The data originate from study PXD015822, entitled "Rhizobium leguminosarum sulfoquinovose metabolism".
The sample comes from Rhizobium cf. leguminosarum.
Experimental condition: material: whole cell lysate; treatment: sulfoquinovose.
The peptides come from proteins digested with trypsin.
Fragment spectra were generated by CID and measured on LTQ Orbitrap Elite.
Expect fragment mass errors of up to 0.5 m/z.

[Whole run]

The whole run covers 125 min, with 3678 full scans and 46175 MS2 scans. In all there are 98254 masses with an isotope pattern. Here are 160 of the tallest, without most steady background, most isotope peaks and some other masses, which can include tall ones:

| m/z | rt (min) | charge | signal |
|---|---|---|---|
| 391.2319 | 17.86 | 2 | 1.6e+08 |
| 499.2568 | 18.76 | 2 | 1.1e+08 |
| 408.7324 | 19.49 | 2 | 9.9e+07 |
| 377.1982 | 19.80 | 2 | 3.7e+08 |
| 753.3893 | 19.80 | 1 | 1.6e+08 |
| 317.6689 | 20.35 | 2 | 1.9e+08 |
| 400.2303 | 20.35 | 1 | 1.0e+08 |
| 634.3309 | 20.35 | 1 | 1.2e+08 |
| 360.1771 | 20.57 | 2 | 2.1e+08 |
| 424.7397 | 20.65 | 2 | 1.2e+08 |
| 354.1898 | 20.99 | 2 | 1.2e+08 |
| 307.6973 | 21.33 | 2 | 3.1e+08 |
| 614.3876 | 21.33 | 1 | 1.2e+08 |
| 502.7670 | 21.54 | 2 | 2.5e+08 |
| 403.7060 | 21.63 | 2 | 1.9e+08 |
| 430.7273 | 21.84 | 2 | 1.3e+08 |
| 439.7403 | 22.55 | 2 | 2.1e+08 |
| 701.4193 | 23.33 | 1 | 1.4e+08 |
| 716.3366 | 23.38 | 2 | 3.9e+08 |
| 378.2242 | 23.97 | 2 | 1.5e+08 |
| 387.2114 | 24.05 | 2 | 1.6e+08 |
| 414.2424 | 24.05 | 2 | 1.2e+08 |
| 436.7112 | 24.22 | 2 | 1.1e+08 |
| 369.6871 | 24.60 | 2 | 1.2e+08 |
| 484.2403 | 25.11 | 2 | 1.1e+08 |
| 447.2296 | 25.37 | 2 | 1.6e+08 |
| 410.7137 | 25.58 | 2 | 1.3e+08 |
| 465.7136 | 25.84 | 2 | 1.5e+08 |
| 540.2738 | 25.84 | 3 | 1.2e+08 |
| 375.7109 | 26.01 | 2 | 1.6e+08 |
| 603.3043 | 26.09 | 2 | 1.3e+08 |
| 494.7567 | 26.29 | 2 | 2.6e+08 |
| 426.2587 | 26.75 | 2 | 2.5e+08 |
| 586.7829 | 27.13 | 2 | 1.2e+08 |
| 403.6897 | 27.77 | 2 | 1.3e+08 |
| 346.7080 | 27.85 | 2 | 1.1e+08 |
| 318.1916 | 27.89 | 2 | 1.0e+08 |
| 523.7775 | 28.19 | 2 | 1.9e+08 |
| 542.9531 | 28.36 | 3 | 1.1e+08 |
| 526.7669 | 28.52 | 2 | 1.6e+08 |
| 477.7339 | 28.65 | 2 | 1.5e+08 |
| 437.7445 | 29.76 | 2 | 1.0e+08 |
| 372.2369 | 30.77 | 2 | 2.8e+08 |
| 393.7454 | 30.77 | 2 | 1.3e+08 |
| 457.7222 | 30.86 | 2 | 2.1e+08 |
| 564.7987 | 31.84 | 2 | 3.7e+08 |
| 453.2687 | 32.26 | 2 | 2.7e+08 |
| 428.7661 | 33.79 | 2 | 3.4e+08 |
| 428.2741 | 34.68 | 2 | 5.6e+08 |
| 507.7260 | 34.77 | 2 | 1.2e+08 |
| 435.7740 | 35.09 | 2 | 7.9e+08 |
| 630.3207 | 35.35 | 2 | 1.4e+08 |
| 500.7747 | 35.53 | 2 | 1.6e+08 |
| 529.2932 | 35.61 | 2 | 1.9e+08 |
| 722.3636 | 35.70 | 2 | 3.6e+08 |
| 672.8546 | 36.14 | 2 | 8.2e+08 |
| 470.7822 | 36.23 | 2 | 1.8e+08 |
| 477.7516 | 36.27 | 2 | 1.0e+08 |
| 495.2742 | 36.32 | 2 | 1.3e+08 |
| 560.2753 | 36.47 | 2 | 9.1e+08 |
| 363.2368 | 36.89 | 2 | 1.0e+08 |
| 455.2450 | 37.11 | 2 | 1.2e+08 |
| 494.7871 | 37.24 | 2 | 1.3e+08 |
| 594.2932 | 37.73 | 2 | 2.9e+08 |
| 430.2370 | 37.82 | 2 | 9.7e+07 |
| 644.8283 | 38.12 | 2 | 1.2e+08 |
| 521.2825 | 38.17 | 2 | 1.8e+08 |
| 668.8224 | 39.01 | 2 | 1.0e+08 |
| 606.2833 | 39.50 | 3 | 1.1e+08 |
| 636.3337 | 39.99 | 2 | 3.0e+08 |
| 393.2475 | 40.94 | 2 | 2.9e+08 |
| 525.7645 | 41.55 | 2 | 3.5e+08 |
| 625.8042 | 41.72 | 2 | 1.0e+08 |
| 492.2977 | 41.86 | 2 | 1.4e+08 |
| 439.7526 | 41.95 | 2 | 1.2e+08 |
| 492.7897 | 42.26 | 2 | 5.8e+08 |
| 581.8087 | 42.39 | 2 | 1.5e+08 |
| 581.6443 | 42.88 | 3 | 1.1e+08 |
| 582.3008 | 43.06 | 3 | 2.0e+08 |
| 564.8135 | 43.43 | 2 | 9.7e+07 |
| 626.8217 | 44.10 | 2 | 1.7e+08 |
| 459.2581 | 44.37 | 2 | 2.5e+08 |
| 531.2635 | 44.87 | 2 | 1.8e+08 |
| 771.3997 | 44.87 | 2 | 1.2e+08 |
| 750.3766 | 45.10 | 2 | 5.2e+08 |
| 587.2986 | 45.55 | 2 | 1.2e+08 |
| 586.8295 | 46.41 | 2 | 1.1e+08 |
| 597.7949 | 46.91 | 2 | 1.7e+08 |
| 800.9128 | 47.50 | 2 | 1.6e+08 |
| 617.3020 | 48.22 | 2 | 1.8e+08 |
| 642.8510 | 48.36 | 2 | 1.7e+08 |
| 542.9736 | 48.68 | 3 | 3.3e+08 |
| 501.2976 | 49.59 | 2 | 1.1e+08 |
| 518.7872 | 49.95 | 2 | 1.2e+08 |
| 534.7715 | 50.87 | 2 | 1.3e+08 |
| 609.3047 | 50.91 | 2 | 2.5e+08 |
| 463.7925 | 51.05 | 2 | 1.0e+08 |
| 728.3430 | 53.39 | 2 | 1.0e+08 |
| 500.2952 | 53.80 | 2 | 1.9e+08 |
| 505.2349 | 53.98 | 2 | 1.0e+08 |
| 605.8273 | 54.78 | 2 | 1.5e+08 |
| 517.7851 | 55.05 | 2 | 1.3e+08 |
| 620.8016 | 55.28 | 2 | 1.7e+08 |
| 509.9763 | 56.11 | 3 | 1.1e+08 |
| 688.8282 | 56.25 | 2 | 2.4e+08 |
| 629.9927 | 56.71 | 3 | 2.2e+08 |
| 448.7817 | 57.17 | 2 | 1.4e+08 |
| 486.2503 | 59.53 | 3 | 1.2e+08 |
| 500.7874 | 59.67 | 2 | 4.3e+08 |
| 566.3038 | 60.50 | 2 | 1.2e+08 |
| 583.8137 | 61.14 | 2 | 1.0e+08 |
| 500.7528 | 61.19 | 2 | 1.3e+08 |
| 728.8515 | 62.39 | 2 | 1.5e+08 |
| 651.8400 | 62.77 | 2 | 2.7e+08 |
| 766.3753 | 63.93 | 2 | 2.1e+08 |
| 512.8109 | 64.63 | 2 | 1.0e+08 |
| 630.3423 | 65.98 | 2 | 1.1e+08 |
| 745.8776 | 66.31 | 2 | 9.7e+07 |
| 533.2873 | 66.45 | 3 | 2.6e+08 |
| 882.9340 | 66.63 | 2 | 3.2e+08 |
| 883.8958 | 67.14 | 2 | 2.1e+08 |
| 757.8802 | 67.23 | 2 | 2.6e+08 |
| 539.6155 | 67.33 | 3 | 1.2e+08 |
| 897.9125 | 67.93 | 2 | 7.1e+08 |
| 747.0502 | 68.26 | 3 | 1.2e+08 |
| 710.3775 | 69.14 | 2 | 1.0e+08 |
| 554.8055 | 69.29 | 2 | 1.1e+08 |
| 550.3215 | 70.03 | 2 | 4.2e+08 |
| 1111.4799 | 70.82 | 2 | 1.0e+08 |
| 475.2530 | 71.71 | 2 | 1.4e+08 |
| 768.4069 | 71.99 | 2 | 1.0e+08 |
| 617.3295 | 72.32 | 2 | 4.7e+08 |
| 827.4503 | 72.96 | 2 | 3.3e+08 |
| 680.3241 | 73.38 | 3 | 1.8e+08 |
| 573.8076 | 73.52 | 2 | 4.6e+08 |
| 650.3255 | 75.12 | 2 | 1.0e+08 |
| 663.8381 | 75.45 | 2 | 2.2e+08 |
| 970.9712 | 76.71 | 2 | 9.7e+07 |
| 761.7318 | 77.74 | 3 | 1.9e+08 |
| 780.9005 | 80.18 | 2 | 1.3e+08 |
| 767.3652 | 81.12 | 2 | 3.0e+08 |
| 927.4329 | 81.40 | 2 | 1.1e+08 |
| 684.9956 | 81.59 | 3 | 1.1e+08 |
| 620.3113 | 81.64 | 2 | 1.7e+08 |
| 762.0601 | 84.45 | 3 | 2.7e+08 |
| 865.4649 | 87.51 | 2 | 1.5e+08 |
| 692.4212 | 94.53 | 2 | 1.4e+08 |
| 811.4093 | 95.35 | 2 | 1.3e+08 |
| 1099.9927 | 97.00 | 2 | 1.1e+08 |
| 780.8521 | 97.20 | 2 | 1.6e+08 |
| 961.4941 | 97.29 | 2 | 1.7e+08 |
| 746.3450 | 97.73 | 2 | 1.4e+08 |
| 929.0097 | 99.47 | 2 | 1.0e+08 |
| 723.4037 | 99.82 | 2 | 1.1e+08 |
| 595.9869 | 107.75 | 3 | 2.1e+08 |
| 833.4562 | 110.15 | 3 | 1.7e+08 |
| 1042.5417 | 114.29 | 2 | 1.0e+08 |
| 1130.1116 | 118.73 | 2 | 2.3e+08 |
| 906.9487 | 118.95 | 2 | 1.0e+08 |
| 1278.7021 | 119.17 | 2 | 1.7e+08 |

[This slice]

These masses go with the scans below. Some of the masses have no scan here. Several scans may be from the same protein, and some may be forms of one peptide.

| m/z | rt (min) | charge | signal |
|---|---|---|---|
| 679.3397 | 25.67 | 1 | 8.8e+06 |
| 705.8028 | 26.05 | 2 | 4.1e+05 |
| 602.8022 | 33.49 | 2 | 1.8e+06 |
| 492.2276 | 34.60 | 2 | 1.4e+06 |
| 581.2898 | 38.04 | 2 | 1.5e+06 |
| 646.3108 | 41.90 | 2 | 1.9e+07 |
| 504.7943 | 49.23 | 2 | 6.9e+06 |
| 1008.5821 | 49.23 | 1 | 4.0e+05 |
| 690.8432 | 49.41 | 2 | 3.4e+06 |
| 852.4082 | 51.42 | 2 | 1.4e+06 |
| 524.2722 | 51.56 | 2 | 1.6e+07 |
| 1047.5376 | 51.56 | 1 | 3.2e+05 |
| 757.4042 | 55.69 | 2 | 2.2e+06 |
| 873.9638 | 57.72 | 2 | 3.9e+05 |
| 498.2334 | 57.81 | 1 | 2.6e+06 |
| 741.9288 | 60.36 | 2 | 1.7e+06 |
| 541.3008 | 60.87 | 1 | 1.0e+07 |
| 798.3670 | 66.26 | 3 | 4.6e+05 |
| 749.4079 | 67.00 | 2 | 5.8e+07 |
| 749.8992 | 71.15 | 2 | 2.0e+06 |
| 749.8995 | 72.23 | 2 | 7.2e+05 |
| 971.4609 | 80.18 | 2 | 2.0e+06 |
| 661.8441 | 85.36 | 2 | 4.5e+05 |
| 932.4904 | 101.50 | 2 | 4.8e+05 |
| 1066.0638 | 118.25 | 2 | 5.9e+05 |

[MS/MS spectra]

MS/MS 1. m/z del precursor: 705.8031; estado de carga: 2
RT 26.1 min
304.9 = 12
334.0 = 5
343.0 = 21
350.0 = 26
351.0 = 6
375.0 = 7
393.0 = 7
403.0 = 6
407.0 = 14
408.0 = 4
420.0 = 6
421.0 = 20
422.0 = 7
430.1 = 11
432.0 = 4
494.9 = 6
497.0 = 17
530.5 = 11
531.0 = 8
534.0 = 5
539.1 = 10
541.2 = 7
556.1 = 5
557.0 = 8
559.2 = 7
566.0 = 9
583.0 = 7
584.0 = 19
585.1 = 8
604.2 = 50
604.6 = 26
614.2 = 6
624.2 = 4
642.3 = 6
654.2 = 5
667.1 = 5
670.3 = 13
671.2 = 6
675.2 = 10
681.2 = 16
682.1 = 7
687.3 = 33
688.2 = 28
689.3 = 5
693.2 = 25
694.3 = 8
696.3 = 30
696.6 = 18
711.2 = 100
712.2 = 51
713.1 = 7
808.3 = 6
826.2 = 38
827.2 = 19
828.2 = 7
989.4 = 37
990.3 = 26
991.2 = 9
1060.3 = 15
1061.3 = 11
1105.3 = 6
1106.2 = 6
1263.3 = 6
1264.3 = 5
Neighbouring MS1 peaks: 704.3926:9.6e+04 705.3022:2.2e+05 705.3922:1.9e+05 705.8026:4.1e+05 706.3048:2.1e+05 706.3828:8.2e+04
Peptide: SDFAYDPGHDGTK via the M+1 peak (confident, 99%)
Interpreted peaks:
  304.9 y(3) +GTK
  420.0 y(4) +D
  557.0 y(5) +H
  614.2 y(6) +G
  711.2 y(7) +P
  826.2 y(8) +D
  989.4 y(9) +Y
  1060.3 y(10) +A
  530.5 y(10)++
  604.2 y(11)++ +F
  350.0 b(3) +SDF
  421.0 b(4) +A
  584.0 b(5) +Y
  1105.3 b(10)
  1263.3 b(12) +GT
  539.1 y(5)-H2O
  693.2 y(7)-H2O
  808.3 y(8)-H2O
  566.0 b(5)-H2O
  681.2 b(6)-H2O
  393.0 a(4)
  556.1 a(5)
  696.3 p-H2O++
  351.0 b(3) 13C
  422.0 b(4) 13C
  585.1 b(5) 13C
  682.1 b(6)-H2O 13C
  712.2 y(7) 13C
  827.2 y(8) 13C
  1061.3 y(10) 13C
  1264.3 b(12) 13C

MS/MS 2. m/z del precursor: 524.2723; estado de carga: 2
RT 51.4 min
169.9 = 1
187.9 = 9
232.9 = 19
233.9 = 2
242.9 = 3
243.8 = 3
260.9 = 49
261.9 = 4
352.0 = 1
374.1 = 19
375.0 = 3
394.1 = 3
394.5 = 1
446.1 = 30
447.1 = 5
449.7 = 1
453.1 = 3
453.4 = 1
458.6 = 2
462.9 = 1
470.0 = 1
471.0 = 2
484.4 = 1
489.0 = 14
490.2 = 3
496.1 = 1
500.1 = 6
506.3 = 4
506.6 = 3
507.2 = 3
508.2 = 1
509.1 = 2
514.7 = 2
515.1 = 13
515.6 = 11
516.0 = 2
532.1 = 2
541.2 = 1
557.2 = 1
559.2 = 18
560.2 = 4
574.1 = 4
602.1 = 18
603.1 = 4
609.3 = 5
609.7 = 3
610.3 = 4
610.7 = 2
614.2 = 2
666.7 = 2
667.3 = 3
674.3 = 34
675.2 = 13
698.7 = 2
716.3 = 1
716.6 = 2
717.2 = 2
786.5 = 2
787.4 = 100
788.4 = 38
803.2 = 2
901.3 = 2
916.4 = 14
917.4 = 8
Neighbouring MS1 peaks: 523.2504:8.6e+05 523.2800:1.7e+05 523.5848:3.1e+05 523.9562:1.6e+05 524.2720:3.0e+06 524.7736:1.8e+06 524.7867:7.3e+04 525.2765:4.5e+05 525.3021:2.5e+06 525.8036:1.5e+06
Peptide: MELDIPTTK (probable, 90%)
Interpreted peaks:
  446.1 y(4)
  559.2 y(5) +I
  674.3 y(6) +D
  787.4 y(7) +L
  394.1 y(7)++
  916.4 y(8) +E
  260.9 b(2) +ME
  374.1 b(3) +L
  489.0 b(4) +D
  602.1 b(5) +I
  901.3 b(8) +PTT
  242.9 b(2)-H2O
  471.0 b(4)-H2O
  232.9 a(2)
  574.1 a(5)
  515.1 p-H2O++
  375.0 b(3) 13C
  447.1 y(4) 13C
  560.2 y(5) 13C
  603.1 b(5) 13C
  675.2 y(6) 13C
  788.4 y(7) 13C
  917.4 y(8) 13C

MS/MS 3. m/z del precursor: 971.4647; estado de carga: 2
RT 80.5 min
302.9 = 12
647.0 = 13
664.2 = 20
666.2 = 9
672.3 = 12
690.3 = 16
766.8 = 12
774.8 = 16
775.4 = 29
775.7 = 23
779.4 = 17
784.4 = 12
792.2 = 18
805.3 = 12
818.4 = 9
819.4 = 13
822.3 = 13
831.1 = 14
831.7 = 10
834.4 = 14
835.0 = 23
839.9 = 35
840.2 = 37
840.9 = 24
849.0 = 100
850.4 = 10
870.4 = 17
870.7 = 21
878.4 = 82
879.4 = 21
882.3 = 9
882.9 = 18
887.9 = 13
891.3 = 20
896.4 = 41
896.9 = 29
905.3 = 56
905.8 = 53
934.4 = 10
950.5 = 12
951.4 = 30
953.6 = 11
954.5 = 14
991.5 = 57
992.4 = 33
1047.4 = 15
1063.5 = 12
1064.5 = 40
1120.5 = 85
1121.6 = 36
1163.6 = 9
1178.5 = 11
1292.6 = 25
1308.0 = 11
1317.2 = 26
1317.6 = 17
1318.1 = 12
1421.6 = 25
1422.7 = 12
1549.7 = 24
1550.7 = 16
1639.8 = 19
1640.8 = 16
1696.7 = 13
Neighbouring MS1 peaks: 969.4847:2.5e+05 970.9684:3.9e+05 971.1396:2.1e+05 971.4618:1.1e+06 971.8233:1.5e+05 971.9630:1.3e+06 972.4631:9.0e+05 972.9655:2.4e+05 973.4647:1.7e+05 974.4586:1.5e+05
Peptide: unknown

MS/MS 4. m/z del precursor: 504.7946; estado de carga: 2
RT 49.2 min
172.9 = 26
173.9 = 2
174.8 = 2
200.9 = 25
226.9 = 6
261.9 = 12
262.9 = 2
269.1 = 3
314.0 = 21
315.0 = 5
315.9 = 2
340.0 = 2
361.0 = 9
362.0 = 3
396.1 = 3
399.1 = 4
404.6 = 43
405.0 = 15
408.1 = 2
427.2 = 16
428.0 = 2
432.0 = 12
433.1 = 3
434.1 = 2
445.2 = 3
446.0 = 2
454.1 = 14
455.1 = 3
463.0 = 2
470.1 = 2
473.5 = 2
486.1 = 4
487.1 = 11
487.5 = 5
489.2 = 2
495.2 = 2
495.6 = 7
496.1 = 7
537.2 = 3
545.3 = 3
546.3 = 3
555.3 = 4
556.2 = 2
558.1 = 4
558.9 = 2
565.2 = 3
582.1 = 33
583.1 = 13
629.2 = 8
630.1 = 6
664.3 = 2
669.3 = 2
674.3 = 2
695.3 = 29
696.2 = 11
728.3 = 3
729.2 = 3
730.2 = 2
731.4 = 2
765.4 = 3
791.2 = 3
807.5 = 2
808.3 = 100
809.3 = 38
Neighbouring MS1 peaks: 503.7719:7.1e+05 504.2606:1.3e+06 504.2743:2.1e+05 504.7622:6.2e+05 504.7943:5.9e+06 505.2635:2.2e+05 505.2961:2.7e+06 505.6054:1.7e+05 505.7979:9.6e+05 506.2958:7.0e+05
Peptide: TVLLQNIAH (confident, 99%)
Interpreted peaks:
  340.0 y(3) +IAH
  454.1 y(4) +N
  582.1 y(5) +Q
  695.3 y(6) +L
  808.3 y(7) +L
  404.6 y(7)++
  200.9 b(2) +TV
  314.0 b(3) +L
  427.2 b(4) +L
  555.3 b(5) +Q
  669.3 b(6) +N
  565.2 y(5)-NH3
  537.2 b(5)-H2O
  172.9 a(2)
  428.0 b(4) 13C
  455.1 y(4) 13C
  583.1 y(5) 13C
  696.2 y(6) 13C
  809.3 y(7) 13C

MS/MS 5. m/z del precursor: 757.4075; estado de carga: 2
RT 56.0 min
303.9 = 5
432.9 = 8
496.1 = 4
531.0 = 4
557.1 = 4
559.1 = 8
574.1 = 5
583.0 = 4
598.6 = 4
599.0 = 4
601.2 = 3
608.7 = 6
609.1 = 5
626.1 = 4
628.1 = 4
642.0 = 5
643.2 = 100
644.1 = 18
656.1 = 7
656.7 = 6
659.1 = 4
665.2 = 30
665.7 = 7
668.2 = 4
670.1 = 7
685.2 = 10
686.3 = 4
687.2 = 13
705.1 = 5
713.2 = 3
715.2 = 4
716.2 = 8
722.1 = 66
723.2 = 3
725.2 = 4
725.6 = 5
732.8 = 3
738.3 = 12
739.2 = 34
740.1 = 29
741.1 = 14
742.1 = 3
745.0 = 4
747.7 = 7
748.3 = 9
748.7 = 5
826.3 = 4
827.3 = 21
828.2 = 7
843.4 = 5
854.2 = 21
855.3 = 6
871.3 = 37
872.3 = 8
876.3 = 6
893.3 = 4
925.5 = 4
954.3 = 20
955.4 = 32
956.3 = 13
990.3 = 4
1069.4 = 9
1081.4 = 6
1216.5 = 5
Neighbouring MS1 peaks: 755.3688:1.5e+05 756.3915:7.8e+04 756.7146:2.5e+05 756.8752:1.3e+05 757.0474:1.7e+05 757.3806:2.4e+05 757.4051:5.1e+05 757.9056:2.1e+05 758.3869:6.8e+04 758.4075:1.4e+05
Peptide: AIIM[+15.9949]NQALPIEER (confident, 99%)
Interpreted peaks:
  303.9 y(2) +ER
  432.9 y(3) +E
  643.2 y(5) +PI
  827.3 y(7) +AL
  955.4 y(8) +Q
  1069.4 y(9) +N
  1216.5 y(10) +M[+15.9949]
  608.7 y(10)++
  665.2 y(11)++ +I
  722.1 y(12)++ +I
  559.1 b(5)
  687.2 b(6) +Q
  871.3 b(8) +AL
  1081.4 b(10) +PI
  626.1 y(5)-NH3
  738.3 y(6)-H2O
  739.2 y(6)-NH3
  670.1 b(6)-NH3
  854.2 b(8)-NH3
  748.3 p-H2O++
  644.1 y(5) 13C
  828.2 y(7) 13C
  855.3 b(8)-NH3 13C
  872.3 b(8) 13C
  956.3 y(8) 13C

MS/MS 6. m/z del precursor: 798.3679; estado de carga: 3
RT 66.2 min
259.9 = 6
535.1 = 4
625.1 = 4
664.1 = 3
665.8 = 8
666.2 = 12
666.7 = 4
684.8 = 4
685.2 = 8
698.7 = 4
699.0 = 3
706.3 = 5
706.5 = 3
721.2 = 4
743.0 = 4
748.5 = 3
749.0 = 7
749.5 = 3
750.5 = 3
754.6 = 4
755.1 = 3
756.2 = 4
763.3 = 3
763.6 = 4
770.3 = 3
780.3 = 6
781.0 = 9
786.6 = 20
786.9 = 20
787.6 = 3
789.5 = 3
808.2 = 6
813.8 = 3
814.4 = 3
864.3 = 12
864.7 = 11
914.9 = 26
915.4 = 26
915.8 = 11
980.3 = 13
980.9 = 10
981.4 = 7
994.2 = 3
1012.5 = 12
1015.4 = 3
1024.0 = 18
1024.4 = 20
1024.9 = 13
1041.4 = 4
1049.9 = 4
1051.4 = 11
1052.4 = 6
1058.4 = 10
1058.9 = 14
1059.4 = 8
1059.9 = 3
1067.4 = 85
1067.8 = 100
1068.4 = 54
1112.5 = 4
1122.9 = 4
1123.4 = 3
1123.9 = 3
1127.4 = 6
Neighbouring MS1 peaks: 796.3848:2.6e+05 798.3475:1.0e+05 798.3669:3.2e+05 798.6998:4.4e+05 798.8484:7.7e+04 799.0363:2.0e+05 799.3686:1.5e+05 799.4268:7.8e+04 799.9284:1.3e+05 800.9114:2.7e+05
Peptide: MQSSMTTDQVAIDALHETQMR (probable, 90%)
Interpreted peaks:
  535.1 y(4)
  664.1 y(5) +E
  864.7 y(15)++
  915.4 y(16)++ +T
  1024.4 y(18)++ +SM
  1067.8 y(19)++ +S
  666.2 b(6)
  1058.4 y(19)-H2O++
  980.3 b(18)++ or y(17)++

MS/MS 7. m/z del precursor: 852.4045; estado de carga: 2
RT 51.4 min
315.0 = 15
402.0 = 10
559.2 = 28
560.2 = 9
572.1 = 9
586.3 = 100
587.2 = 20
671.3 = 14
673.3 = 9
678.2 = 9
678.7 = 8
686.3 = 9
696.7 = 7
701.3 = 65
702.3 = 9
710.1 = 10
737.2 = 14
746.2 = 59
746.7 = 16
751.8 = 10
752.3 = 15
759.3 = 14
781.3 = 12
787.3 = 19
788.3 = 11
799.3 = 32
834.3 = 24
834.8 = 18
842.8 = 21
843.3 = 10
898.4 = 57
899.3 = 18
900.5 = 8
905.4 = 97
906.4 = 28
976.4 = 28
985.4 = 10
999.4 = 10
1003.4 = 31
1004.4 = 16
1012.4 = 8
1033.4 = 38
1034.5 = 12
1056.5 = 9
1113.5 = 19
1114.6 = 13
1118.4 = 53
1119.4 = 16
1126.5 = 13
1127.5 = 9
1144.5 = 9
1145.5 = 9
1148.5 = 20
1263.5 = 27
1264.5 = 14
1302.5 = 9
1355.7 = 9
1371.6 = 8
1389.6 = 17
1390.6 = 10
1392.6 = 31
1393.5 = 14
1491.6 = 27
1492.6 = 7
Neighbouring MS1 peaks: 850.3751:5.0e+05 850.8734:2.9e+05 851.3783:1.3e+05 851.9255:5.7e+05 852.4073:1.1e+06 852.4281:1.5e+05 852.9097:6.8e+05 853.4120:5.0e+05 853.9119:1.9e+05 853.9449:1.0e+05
Peptide: VIVEDDGAGFDPSSPAK (confident, 99%)
Interpreted peaks:
  315.0 y(3) +PAK
  402.0 y(4) +S
  586.3 y(6) +PS
  701.3 y(7) +D
  905.4 y(9) +GF
  976.4 y(10) +A
  1033.4 y(11) +G
  1148.5 y(12) +D
  1263.5 y(13) +D
  1392.6 y(14) +E
  696.7 y(14)++
  1491.6 y(15) +V
  746.2 y(15)++
  671.3 b(6)
  799.3 b(8) +GA
  1003.4 b(10) +GF
  1118.4 b(11) +D
  1302.5 b(13) +PS
  1389.6 b(14) +S
  781.3 b(8)-H2O
  985.4 b(10)-H2O
  1371.6 b(14)-H2O
  843.3 p-H2O++
  587.2 y(6) 13C
  702.3 y(7) 13C
  906.4 y(9) 13C
  1004.4 b(10) 13C
  1034.5 y(11) 13C
  1119.4 b(11) 13C
  1264.5 y(13) 13C
  1390.6 b(14) 13C
  1393.5 y(14) 13C
  1492.6 y(15) 13C

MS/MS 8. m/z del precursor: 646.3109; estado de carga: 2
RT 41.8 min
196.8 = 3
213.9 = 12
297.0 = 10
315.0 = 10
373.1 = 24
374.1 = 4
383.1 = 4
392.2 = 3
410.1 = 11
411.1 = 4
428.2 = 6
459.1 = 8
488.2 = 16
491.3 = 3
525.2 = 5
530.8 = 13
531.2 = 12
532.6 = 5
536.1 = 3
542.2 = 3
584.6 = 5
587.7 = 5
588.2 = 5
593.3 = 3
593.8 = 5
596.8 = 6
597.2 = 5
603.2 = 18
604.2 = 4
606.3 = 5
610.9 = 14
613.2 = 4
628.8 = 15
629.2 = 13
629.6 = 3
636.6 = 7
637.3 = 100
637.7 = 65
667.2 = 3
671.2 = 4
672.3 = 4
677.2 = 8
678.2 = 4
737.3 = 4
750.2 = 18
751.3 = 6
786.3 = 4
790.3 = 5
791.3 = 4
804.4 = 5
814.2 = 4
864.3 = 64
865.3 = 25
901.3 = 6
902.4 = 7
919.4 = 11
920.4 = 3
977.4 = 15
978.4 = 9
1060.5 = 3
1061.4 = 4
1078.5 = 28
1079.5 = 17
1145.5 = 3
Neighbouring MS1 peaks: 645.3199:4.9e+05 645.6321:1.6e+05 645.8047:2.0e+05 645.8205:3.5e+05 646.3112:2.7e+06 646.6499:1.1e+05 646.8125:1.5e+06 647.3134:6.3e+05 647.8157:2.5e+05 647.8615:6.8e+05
Peptide: VNTINFDDPEK (confident, 99%)
Interpreted peaks:
  373.1 y(3) +PEK
  488.2 y(4) +D
  603.2 y(5) +D
  750.2 y(6) +F
  864.3 y(7) +N
  977.4 y(8) +I
  1078.5 y(9) +T
  596.8 y(10)++ +N
  213.9 b(2) +VN
  315.0 b(3) +T
  428.2 b(4) +I
  542.2 b(5) +N
  804.4 b(7) +FD
  919.4 b(8) +D
  1145.5 b(10) +PE
  1060.5 y(9)-H2O
  1061.4 y(9)-NH3
  530.8 y(9)-H2O++
  297.0 b(3)-H2O
  410.1 b(4)-H2O
  525.2 b(5)-NH3
  671.2 b(6)-H2O
  672.3 b(6)-NH3
  786.3 b(7)-H2O
  901.3 b(8)-H2O
  902.4 b(8)-NH3
  637.3 p-H2O++
  374.1 y(3) 13C
  604.2 y(5) 13C
  751.3 y(6) 13C
  865.3 y(7) 13C
  920.4 b(8) 13C
  978.4 y(8) 13C
  1079.5 y(9) 13C

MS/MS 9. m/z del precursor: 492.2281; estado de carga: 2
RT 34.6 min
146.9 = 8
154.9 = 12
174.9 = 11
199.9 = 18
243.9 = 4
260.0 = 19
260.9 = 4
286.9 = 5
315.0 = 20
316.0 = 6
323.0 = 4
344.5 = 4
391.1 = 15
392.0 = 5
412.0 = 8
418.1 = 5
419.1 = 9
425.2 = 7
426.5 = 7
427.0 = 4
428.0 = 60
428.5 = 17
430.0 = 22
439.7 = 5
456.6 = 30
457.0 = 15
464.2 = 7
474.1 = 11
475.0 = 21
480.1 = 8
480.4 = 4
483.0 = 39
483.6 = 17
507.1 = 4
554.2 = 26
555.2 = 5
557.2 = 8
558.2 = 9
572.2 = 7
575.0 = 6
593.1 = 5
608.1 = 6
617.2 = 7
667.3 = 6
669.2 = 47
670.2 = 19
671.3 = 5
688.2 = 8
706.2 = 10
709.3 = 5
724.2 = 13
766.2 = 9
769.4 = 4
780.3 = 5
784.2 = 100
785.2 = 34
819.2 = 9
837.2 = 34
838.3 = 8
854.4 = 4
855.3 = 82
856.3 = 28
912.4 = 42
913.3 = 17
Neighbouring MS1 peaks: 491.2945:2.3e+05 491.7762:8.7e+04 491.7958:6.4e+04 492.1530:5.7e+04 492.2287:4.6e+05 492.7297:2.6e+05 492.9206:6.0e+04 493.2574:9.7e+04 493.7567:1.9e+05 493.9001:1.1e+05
Peptide: AGADDYMLK (confident, 99%)
Interpreted peaks:
  146.9 y(1) +K
  260.0 y(2) +L
  391.1 y(3) +M
  554.2 y(4) +Y
  669.2 y(5) +D
  784.2 y(6) +D
  855.3 y(7) +A
  428.0 y(7)++
  912.4 y(8) +G
  456.6 y(8)++
  199.9 b(3) +AGA
  315.0 b(4) +D
  430.0 b(5) +D
  593.1 b(6) +Y
  724.2 b(7) +M
  837.2 b(8) +L
  766.2 y(6)-H2O
  412.0 b(5)-H2O
  575.0 b(6)-H2O
  706.2 b(7)-H2O
  819.2 b(8)-H2O
  483.0 p-H2O++
  392.0 y(3) 13C
  555.2 y(4) 13C
  670.2 y(5) 13C
  785.2 y(6) 13C
  856.3 y(7) 13C
  913.3 y(8) 13C

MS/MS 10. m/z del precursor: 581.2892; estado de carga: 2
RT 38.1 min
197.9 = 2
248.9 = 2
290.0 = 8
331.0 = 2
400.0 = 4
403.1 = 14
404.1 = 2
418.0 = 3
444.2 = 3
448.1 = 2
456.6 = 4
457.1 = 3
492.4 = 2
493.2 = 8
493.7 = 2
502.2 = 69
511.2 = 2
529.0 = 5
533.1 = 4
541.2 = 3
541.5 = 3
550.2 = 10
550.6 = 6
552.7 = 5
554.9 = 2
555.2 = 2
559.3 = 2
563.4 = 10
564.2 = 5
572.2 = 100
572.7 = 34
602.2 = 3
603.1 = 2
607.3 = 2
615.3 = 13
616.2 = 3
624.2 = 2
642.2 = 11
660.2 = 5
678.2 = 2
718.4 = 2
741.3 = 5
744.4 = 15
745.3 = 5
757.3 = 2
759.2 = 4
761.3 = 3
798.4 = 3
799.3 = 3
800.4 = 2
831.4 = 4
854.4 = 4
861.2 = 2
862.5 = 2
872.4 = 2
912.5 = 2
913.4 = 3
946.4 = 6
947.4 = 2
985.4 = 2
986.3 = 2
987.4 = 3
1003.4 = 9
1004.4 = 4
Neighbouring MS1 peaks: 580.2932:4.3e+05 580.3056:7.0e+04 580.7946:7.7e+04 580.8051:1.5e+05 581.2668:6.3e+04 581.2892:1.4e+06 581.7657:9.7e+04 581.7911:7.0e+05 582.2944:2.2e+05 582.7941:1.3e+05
Peptide: GTGN[+0.9840]SEIVLDR (confident, 99%)
Interpreted peaks:
  290.0 y(2) +DR
  403.1 y(3) +L
  502.2 y(4) +V
  615.3 y(5) +I
  744.4 y(6) +E
  831.4 y(7) +S
  946.4 y(8) +N[+0.9840]
  1003.4 y(9) +G
  552.7 y(10)++ +T
  331.0 b(4)
  418.0 b(5) +S
  660.2 b(7) +EI
  759.2 b(8) +V
  872.4 b(9) +L
  987.4 b(10) +D
  985.4 y(9)-H2O
  529.0 b(6)-H2O
  642.2 b(7)-H2O
  741.3 b(8)-H2O
  854.4 b(9)-H2O
  572.2 p-H2O++
  404.1 y(3) 13C
  616.2 y(5) 13C
  745.3 y(6) 13C
  947.4 y(8) 13C
  1004.4 y(9) 13C

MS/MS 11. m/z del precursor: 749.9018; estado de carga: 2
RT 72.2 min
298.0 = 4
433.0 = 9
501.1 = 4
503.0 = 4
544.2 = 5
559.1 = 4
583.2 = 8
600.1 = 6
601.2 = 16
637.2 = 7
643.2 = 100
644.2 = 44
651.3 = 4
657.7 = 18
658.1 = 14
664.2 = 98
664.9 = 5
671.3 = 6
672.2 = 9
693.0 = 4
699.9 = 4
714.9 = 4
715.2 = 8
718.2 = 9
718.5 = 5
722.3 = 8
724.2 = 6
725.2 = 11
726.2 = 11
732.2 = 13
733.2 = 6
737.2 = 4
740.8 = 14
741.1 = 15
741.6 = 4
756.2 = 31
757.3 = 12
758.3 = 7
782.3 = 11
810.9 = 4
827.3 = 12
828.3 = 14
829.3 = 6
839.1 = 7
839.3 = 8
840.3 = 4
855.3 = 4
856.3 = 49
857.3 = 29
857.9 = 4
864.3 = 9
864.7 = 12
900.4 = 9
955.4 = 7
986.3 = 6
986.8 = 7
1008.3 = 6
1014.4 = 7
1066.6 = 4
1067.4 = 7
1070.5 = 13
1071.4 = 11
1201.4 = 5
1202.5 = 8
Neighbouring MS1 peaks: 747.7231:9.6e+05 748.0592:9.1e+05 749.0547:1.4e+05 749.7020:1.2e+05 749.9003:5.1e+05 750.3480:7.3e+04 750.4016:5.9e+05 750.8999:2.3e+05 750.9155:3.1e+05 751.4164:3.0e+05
Against scan 5, the neutral mass is about 15.01 Da lighter. The peaks in common include scan 5's y(3), y(5), y(7) and y(8). Shifted by that mass: scan 5's b(5) to 544.2, b(6) to 672.2, b(8) to 856.3, b(10) to 1066.6, y(10) to 1201.4.
Peptide: AIIMN[+0.9840]QALPIEER (confident, 98%)
Interpreted peaks:
  433.0 y(3) +EER
  643.2 y(5) +PI
  756.2 y(6) +L
  827.3 y(7) +A
  955.4 y(8) +Q
  1070.5 y(9) +N[+0.9840]
  1201.4 y(10) +M
  601.2 y(10)++
  657.7 y(11)++ +I
  298.0 b(3) +AII
  544.2 b(5) +MN[+0.9840]
  672.2 b(6) +Q
  856.3 b(8) +AL
  1066.6 b(10) +PI
  725.2 b(7)-H2O
  726.2 b(7)-NH3
  839.3 b(8)-NH3
  715.2 a(7)
  828.3 a(8)
  741.1 p-H2O++
  644.2 y(5) 13C
  757.3 y(6) 13C
  840.3 b(8)-NH3 13C
  857.3 b(8) 13C

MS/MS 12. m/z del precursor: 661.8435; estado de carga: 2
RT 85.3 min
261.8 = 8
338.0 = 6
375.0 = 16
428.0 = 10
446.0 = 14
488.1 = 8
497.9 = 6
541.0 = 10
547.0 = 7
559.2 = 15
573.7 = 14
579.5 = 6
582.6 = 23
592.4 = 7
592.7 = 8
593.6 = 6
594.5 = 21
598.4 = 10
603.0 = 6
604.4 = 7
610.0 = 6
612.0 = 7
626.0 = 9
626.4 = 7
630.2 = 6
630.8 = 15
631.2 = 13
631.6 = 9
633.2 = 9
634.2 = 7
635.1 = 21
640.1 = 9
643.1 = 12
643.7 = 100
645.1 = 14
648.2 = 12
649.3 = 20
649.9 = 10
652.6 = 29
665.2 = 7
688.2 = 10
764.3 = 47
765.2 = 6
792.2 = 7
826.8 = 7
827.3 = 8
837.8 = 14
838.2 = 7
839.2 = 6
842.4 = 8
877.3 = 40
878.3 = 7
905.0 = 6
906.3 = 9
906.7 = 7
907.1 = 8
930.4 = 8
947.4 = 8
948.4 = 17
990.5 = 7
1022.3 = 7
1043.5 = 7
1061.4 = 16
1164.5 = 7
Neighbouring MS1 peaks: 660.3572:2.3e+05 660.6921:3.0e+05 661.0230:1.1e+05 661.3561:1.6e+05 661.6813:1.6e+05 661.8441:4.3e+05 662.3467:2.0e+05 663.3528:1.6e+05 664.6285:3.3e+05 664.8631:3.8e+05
Peptide: GTTDAIEFLIDK (confident, 99%)
Interpreted peaks:
  488.1 y(4)
  635.1 y(5) +F
  764.3 y(6) +E
  877.3 y(7) +I
  1164.5 y(10) +TDA
  582.6 y(10)++
  633.2 y(11)++ +T
  446.0 b(5)
  559.2 b(6) +I
  688.2 b(7) +E
  1061.4 b(10) +FLI
  573.7 y(10)-H2O++
  428.0 b(5)-H2O
  541.0 b(6)-H2O
  1043.5 b(10)-H2O
  375.0 b(4) or y(3)
  948.4 y(8) or b(9)
  652.6 p-H2O++
  765.2 y(6) 13C
  878.3 y(7) 13C

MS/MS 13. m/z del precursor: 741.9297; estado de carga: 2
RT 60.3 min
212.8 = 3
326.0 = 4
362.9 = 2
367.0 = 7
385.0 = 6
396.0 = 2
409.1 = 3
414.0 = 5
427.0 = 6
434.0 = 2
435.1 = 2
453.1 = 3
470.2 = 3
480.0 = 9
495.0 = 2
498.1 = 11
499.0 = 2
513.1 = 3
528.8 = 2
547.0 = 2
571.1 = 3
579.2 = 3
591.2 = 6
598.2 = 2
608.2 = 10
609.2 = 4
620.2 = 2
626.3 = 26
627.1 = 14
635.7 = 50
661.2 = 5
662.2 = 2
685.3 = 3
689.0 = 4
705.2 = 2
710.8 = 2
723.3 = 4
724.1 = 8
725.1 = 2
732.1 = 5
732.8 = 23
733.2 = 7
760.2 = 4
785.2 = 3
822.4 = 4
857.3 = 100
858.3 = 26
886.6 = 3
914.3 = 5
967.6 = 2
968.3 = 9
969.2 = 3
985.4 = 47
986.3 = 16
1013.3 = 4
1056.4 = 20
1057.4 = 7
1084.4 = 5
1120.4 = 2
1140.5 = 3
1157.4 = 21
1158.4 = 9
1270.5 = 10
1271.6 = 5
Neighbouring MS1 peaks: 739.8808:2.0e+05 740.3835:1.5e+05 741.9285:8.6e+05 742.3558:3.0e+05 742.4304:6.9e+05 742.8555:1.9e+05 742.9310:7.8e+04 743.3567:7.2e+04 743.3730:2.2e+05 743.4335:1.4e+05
Peptide: IVLTAQPVNLATDK (confident, 99%)
Interpreted peaks:
  362.9 y(3) +TDK
  434.0 y(4) +A
  547.0 y(5) +L
  661.2 y(6) +N
  760.2 y(7) +V
  857.3 y(8) +P
  985.4 y(9) +Q
  1056.4 y(10) +A
  528.8 y(10)++
  1157.4 y(11) +T
  579.2 y(11)++
  1270.5 y(12) +L
  635.7 y(12)++
  685.3 y(13)++ +V
  326.0 b(3) +IVL
  427.0 b(4) +T
  498.1 b(5) +A
  626.3 b(6) +Q
  723.3 b(7) +P
  822.4 b(8) +V
  1120.4 b(11) +NLA
  968.3 y(9)-NH3
  1140.5 y(11)-NH3
  409.1 b(4)-H2O
  480.0 b(5)-H2O
  608.2 b(6)-H2O
  705.2 b(7)-H2O
  470.2 a(5)
  598.2 a(6)
  732.8 p-H2O++
  499.0 b(5) 13C
  662.2 y(6) 13C
  858.3 y(8) 13C
  969.2 y(9)-NH3 13C
  986.3 y(9) 13C
  1057.4 y(10) 13C
  1158.4 y(11) 13C
  1271.6 y(12) 13C

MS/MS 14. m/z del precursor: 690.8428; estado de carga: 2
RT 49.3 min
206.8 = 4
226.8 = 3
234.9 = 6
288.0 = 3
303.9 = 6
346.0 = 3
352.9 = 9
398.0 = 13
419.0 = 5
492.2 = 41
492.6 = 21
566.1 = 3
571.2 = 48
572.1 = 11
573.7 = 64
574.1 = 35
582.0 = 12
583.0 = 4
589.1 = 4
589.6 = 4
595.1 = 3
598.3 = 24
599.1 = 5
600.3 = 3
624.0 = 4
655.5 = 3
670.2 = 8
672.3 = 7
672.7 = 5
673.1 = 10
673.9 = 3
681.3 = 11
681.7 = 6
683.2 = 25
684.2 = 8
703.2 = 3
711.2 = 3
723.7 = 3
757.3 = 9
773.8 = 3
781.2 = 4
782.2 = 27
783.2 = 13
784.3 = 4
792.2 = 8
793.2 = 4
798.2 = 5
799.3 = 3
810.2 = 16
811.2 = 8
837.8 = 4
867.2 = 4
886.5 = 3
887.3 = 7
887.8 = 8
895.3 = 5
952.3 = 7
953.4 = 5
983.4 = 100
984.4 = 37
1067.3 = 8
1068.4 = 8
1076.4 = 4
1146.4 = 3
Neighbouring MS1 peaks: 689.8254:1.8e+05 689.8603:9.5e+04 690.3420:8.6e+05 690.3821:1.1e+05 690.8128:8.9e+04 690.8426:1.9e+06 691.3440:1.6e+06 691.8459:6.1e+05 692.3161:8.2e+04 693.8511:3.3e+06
Peptide: YAYPESVPGEIR (confident, 99%)
Interpreted peaks:
  288.0 y(2) +IR
  571.2 y(5) +PGE
  670.2 y(6) +V
  757.3 y(7) +S
  983.4 y(9) +PE
  492.2 y(9)++
  1146.4 y(10) +Y
  573.7 y(10)++
  234.9 b(2) +YA
  398.0 b(3) +Y
  624.0 b(5) +PE
  711.2 b(6) +S
  810.2 b(7) +V
  792.2 b(7)-H2O
  683.2 a(6)
  782.2 a(7)
  681.7 p-H2O++
  572.1 y(5) 13C
  793.2 b(7)-H2O 13C
  811.2 b(7) 13C
  984.4 y(9) 13C

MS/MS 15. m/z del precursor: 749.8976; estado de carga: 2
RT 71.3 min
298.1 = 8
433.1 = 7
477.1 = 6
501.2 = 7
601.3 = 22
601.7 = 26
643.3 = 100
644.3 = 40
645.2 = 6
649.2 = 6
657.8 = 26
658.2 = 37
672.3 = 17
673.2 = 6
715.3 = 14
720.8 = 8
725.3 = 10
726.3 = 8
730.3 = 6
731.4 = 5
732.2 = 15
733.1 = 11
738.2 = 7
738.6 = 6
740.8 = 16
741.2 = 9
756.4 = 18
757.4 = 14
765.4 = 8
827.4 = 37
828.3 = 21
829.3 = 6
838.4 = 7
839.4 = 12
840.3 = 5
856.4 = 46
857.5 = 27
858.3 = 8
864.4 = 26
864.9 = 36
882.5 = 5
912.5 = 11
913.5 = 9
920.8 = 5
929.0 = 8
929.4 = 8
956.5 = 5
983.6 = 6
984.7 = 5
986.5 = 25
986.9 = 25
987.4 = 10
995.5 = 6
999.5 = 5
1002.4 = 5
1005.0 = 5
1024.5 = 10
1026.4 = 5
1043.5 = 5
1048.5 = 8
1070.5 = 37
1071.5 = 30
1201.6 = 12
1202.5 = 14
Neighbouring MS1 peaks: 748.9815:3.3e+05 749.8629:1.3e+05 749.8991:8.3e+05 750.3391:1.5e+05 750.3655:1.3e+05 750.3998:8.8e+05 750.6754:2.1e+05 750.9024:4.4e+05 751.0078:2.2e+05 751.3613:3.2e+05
Same precursor as scan 11. A modification may sit on another residue here, which would move the fragments between the two sites. The peaks in common include scan 11's y(3), y(5), y(6), y(7), y(9), y(10), y(10)++ and y(11)++.
Peptide: AIIMNQ[+0.9840]ALPIEER (likely, 65%) / AIIMN[+0.9840]QALPIEER (unlikely, 30%)
Interpreted peaks (top candidate):
  433.1 y(3) +EER
  643.3 y(5) +PI
  756.4 y(6) +L
  827.4 y(7) +A
  956.5 y(8) +Q[+0.9840]
  1070.5 y(9) +N
  1201.6 y(10) +M
  601.3 y(10)++
  658.2 y(11)++ +I
  298.1 b(3) +AII
  672.3 b(6) +MNQ[+0.9840]
  856.4 b(8) +AL
  725.3 b(7)-H2O
  838.4 b(8)-H2O
  839.4 b(8)-NH3
  1048.5 b(10)-H2O
  740.8 p-H2O++
  644.3 y(5) 13C
  673.2 b(6) 13C
  828.3 y(7) 13C
  840.3 b(8)-NH3 13C
  857.5 b(8) 13C
  1071.5 y(9) 13C

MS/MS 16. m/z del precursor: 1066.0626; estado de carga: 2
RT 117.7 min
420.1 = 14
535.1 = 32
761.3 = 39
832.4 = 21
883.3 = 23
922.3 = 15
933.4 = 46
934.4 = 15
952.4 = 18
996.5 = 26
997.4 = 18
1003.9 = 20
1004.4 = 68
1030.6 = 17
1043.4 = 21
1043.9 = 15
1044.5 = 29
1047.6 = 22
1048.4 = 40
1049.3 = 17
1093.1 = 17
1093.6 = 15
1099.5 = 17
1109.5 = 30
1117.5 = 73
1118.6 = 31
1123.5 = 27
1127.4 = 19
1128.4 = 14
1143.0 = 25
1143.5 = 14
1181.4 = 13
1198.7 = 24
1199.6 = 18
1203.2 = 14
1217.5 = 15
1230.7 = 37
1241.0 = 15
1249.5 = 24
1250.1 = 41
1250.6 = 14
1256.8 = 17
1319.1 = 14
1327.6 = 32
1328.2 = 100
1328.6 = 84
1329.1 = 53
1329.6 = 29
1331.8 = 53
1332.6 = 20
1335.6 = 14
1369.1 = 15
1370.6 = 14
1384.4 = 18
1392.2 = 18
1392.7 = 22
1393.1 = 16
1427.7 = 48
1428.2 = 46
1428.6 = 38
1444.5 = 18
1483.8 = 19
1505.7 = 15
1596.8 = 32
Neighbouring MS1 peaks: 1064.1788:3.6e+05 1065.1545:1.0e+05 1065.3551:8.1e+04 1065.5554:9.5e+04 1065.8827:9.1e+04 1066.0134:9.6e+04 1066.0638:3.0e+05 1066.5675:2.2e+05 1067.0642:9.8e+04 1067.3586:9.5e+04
Peptide: NIEEGGSLTIIATALIDTGSR (confident, 99%)
Interpreted peaks:
  420.1 y(4)
  535.1 y(5) +D
  761.3 y(7) +LI
  832.4 y(8) +A
  933.4 y(9) +T
  1004.4 y(10) +A
  1117.5 y(11) +I
  1230.7 y(12) +I
  1331.8 y(13) +T
  952.4 y(19)++
  1127.4 b(11)
  1370.6 b(14) +ATA
  1483.8 b(15) +L
  1596.8 b(16) +I
  883.3 b(9)-H2O
  996.5 b(10)-H2O
  1109.5 b(11)-H2O
  1099.5 y(11)-H2O or a(11)
  934.4 y(9) 13C
  1118.6 y(11) 13C
  1128.4 b(11) 13C

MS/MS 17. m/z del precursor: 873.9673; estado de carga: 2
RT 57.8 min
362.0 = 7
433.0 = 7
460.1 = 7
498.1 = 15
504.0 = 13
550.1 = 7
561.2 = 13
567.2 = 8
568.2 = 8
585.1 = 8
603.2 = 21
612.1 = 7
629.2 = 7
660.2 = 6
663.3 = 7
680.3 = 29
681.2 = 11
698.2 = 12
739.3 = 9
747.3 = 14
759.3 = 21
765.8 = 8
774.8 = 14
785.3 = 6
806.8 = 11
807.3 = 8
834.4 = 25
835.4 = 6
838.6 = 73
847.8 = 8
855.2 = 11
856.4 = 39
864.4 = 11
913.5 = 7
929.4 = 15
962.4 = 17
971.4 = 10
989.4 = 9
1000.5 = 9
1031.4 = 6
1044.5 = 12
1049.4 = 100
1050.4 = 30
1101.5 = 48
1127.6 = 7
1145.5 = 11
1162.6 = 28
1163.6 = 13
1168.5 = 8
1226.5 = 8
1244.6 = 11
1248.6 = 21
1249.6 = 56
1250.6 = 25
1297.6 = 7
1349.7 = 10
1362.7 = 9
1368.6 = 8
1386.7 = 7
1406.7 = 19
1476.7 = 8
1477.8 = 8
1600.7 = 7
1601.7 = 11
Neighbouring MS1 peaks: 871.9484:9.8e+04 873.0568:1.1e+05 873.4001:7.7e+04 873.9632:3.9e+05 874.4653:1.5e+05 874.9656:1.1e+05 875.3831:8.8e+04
Peptide: AAQNLSISQSSVTEALK (confident, 99%)
Interpreted peaks:
  460.1 y(4)
  561.2 y(5) +T
  660.2 y(6) +V
  747.3 y(7) +S
  834.4 y(8) +S
  962.4 y(9) +Q
  1049.4 y(10) +S
  1162.6 y(11) +I
  1249.6 y(12) +S
  1362.7 y(13) +L
  1476.7 y(14) +N
  739.3 y(14)++
  838.6 y(16)++ +AQ
  498.1 b(5)
  585.1 b(6) +S
  698.2 b(7) +I
  785.3 b(8) +S
  913.5 b(9) +Q
  1000.5 b(10) +S
  1600.7 b(16)
  1031.4 y(10)-H2O
  1145.5 y(11)-NH3
  567.2 b(6)-H2O
  680.3 b(7)-H2O
  1168.5 b(12)-H2O
  835.4 y(8) 13C
  1050.4 y(10) 13C
  1163.6 y(11) 13C
  1250.6 y(12) 13C
  1477.8 y(14) 13C

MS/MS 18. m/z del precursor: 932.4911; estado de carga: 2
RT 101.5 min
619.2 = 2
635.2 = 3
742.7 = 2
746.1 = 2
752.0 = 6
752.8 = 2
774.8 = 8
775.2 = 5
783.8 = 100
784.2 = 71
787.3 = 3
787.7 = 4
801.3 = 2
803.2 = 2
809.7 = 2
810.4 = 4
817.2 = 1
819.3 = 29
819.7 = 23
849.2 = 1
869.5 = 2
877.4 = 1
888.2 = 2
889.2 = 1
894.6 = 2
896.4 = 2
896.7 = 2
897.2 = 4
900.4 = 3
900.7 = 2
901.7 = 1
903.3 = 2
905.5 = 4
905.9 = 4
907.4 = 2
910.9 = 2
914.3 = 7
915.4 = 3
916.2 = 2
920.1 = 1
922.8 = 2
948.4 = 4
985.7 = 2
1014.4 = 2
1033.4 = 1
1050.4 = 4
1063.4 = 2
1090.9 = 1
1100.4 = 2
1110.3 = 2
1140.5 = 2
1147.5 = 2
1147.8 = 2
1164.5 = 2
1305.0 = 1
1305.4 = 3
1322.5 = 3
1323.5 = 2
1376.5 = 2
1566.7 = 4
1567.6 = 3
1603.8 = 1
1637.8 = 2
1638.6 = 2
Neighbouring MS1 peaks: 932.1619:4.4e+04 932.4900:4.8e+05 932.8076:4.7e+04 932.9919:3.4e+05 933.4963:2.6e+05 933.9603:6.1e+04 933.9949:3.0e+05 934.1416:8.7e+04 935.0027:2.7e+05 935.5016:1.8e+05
Peptide: ILAPM[+15.9949]GTTDAIEFLIDK (confident, 99%)
Interpreted peaks:
  635.2 y(5)
  948.4 y(8) +AIE
  1063.4 y(9) +D
  1164.5 y(10) +T
  1322.5 y(12) +GT
  1566.7 y(14) +PM[+15.9949]
  783.8 y(14)++
  819.3 y(15)++ +A
  1376.5 b(13)
  1147.5 y(10)-NH3
  1305.4 y(12)-NH3
  774.8 y(14)-H2O++
  1323.5 y(12) 13C
  1567.6 y(14) 13C

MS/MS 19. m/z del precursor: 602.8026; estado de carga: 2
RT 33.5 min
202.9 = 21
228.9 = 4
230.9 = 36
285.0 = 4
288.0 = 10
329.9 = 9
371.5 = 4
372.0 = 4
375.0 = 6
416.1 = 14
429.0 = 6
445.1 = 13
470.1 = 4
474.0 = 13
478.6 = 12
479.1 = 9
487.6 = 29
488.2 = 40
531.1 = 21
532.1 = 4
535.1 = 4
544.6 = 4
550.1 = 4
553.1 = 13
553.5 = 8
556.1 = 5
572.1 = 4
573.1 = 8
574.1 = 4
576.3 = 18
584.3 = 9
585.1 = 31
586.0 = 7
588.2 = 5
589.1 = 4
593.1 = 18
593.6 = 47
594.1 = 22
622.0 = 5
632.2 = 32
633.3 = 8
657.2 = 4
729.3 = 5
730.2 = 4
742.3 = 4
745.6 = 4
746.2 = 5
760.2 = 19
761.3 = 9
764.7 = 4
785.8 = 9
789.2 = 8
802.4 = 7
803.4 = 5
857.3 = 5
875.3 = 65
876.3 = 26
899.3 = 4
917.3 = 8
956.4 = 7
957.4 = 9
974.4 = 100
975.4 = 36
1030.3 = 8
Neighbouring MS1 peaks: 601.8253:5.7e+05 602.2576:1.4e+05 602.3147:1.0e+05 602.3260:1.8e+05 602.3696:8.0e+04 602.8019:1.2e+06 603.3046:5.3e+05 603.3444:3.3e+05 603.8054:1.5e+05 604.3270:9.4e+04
Peptide: VMVDQTDGALR (confident, 99%)
Interpreted peaks:
  288.0 y(2) +LR
  416.1 y(4) +GA
  531.1 y(5) +D
  632.2 y(6) +T
  760.2 y(7) +Q
  875.3 y(8) +D
  974.4 y(9) +V
  488.2 y(9)++
  553.1 y(10)++ +M
  230.9 b(2) +VM
  329.9 b(3) +V
  445.1 b(4) +D
  573.1 b(5) +Q
  789.2 b(7) +TD
  917.3 b(9) +GA
  1030.3 b(10) +L
  742.3 y(7)-H2O
  857.3 y(8)-H2O
  478.6 y(9)-H2O++
  556.1 b(5)-NH3
  657.2 b(6)-NH3
  899.3 b(9)-H2O
  202.9 a(2)
  593.6 p-H2O++
  532.1 y(5) 13C
  633.3 y(6) 13C
  761.3 y(7) 13C
  876.3 y(8) 13C
  975.4 y(9) 13C

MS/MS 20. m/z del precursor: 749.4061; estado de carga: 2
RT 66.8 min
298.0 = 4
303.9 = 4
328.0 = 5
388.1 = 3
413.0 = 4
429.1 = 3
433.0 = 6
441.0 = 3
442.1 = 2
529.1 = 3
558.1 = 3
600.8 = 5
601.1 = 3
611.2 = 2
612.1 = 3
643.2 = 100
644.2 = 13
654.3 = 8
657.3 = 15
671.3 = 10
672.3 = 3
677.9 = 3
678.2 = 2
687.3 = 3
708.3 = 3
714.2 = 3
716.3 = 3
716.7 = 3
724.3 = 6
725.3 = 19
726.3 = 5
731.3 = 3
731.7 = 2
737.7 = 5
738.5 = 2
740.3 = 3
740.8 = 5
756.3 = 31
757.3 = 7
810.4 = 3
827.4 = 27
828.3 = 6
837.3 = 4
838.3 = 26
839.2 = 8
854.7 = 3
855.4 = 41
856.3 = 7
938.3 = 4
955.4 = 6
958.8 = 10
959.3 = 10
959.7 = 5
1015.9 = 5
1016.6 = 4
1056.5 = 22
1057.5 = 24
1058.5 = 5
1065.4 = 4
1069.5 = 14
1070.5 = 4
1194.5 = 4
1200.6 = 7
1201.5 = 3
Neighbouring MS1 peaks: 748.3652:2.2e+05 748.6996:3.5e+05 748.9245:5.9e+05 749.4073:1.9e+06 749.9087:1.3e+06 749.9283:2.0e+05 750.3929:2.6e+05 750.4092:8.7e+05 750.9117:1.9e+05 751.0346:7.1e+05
Against scan 11, this peptide measures about 0.99 Da lighter. Shared peaks include scan 11's y(3), y(5), y(6), y(7), y(8), y(10)++ and y(11)++.
Peptide: AIIMNQALPIEER (confident, 99%)
Interpreted peaks:
  433.0 y(3) +EER
  643.2 y(5) +PI
  756.3 y(6) +L
  827.4 y(7) +A
  955.4 y(8) +Q
  1069.5 y(9) +N
  1200.6 y(10) +M
  600.8 y(10)++
  657.3 y(11)++ +I
  429.1 b(4)
  671.3 b(6) +NQ
  855.4 b(8) +AL
  1194.5 b(11) +PIE
  810.4 y(7)-NH3
  654.3 b(6)-NH3
  724.3 b(7)-H2O
  725.3 b(7)-NH3
  837.3 b(8)-H2O
  838.3 b(8)-NH3
  740.3 p-H2O++
  644.2 y(5) 13C
  672.3 b(6) 13C
  726.3 b(7)-NH3 13C
  757.3 y(6) 13C
  828.3 y(7) 13C
  839.2 b(8)-NH3 13C
  856.3 b(8) 13C
  1070.5 y(9) 13C
  1201.5 y(10) 13C

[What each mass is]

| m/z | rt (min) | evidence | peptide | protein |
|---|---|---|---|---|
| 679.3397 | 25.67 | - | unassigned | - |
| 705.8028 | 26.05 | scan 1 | SDFAYDPGHDGTK via the M+1 peak | histidine kinase (A0A7Y2R4W8) |
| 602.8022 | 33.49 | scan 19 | VMVDQTDGALR | histidine kinase (A0A7Y2R4W8) |
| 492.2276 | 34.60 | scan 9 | AGADDYMLK | histidine kinase (A0A7Y2R4W8) |
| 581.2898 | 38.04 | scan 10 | GTGN[+0.9840]SEIVLDR | rho |
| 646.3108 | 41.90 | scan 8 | VNTINFDDPEK | rho |
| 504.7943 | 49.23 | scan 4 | TVLLQNIAH | rho |
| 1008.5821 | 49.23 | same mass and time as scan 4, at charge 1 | TVLLQNIAH | rho |
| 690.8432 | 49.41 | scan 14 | YAYPESVPGEIR | histidine kinase (A0A7Y2R4W8) |
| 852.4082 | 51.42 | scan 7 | VIVEDDGAGFDPSSPAK | histidine kinase (A0A7Y2R4W8) |
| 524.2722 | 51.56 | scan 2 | MELDIPTTK | rho |
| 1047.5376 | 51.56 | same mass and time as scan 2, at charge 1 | MELDIPTTK | rho |
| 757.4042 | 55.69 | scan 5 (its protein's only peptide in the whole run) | AIIM[+15.9949]NQALPIEER | rpsN (rests on one peptide) |
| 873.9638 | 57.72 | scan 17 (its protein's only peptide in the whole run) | AAQNLSISQSSVTEALK | HTH-type transcriptional regulator TtuA (A0A154IE55) (rests on one peptide) |
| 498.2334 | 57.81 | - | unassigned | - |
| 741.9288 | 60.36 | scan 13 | IVLTAQPVNLATDK | histidine kinase (A0A7Y2R4W8) |
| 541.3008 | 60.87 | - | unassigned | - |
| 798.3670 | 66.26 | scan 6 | MQSSMTTDQVAIDALHETQMR | histidine kinase (A0A7Y2R4W8) |
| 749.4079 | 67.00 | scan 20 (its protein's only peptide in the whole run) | AIIMNQALPIEER | rpsN (rests on one peptide) |
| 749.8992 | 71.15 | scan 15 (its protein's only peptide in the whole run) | AIIMNQ[+0.9840]ALPIEER (site uncertain) | rpsN (rests on one peptide) |
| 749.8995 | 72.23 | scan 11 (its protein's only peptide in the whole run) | AIIMN[+0.9840]QALPIEER | rpsN (rests on one peptide) |
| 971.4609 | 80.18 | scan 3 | unassigned | - |
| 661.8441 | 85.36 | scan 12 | GTTDAIEFLIDK | rho |
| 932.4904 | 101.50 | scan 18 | ILAPM[+15.9949]GTTDAIEFLIDK | rho |
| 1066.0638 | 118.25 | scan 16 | NIEEGGSLTIIATALIDTGSR | rho |

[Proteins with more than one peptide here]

- Scans 1, 6, 7, 9, 13, 14 and 19: 7 peptides of histidine kinase (HLI17_13650, A0A7Y2R4W8, Rhizobium laguerreae). These scans cover residues 104-112, 177-197, 243-256, 274-313 and 331-343 of its 354 residues.
- Scans 2, 4, 8, 10, 12, 16 and 18: 7 peptides of Transcription termination factor Rho (rho, A0A2Z4YIY2, Rhizobium leguminosarum). These scans cover residues 119-129, 150-158, 188-196, 309-329, 340-350 and 389-405 of its 421 residues.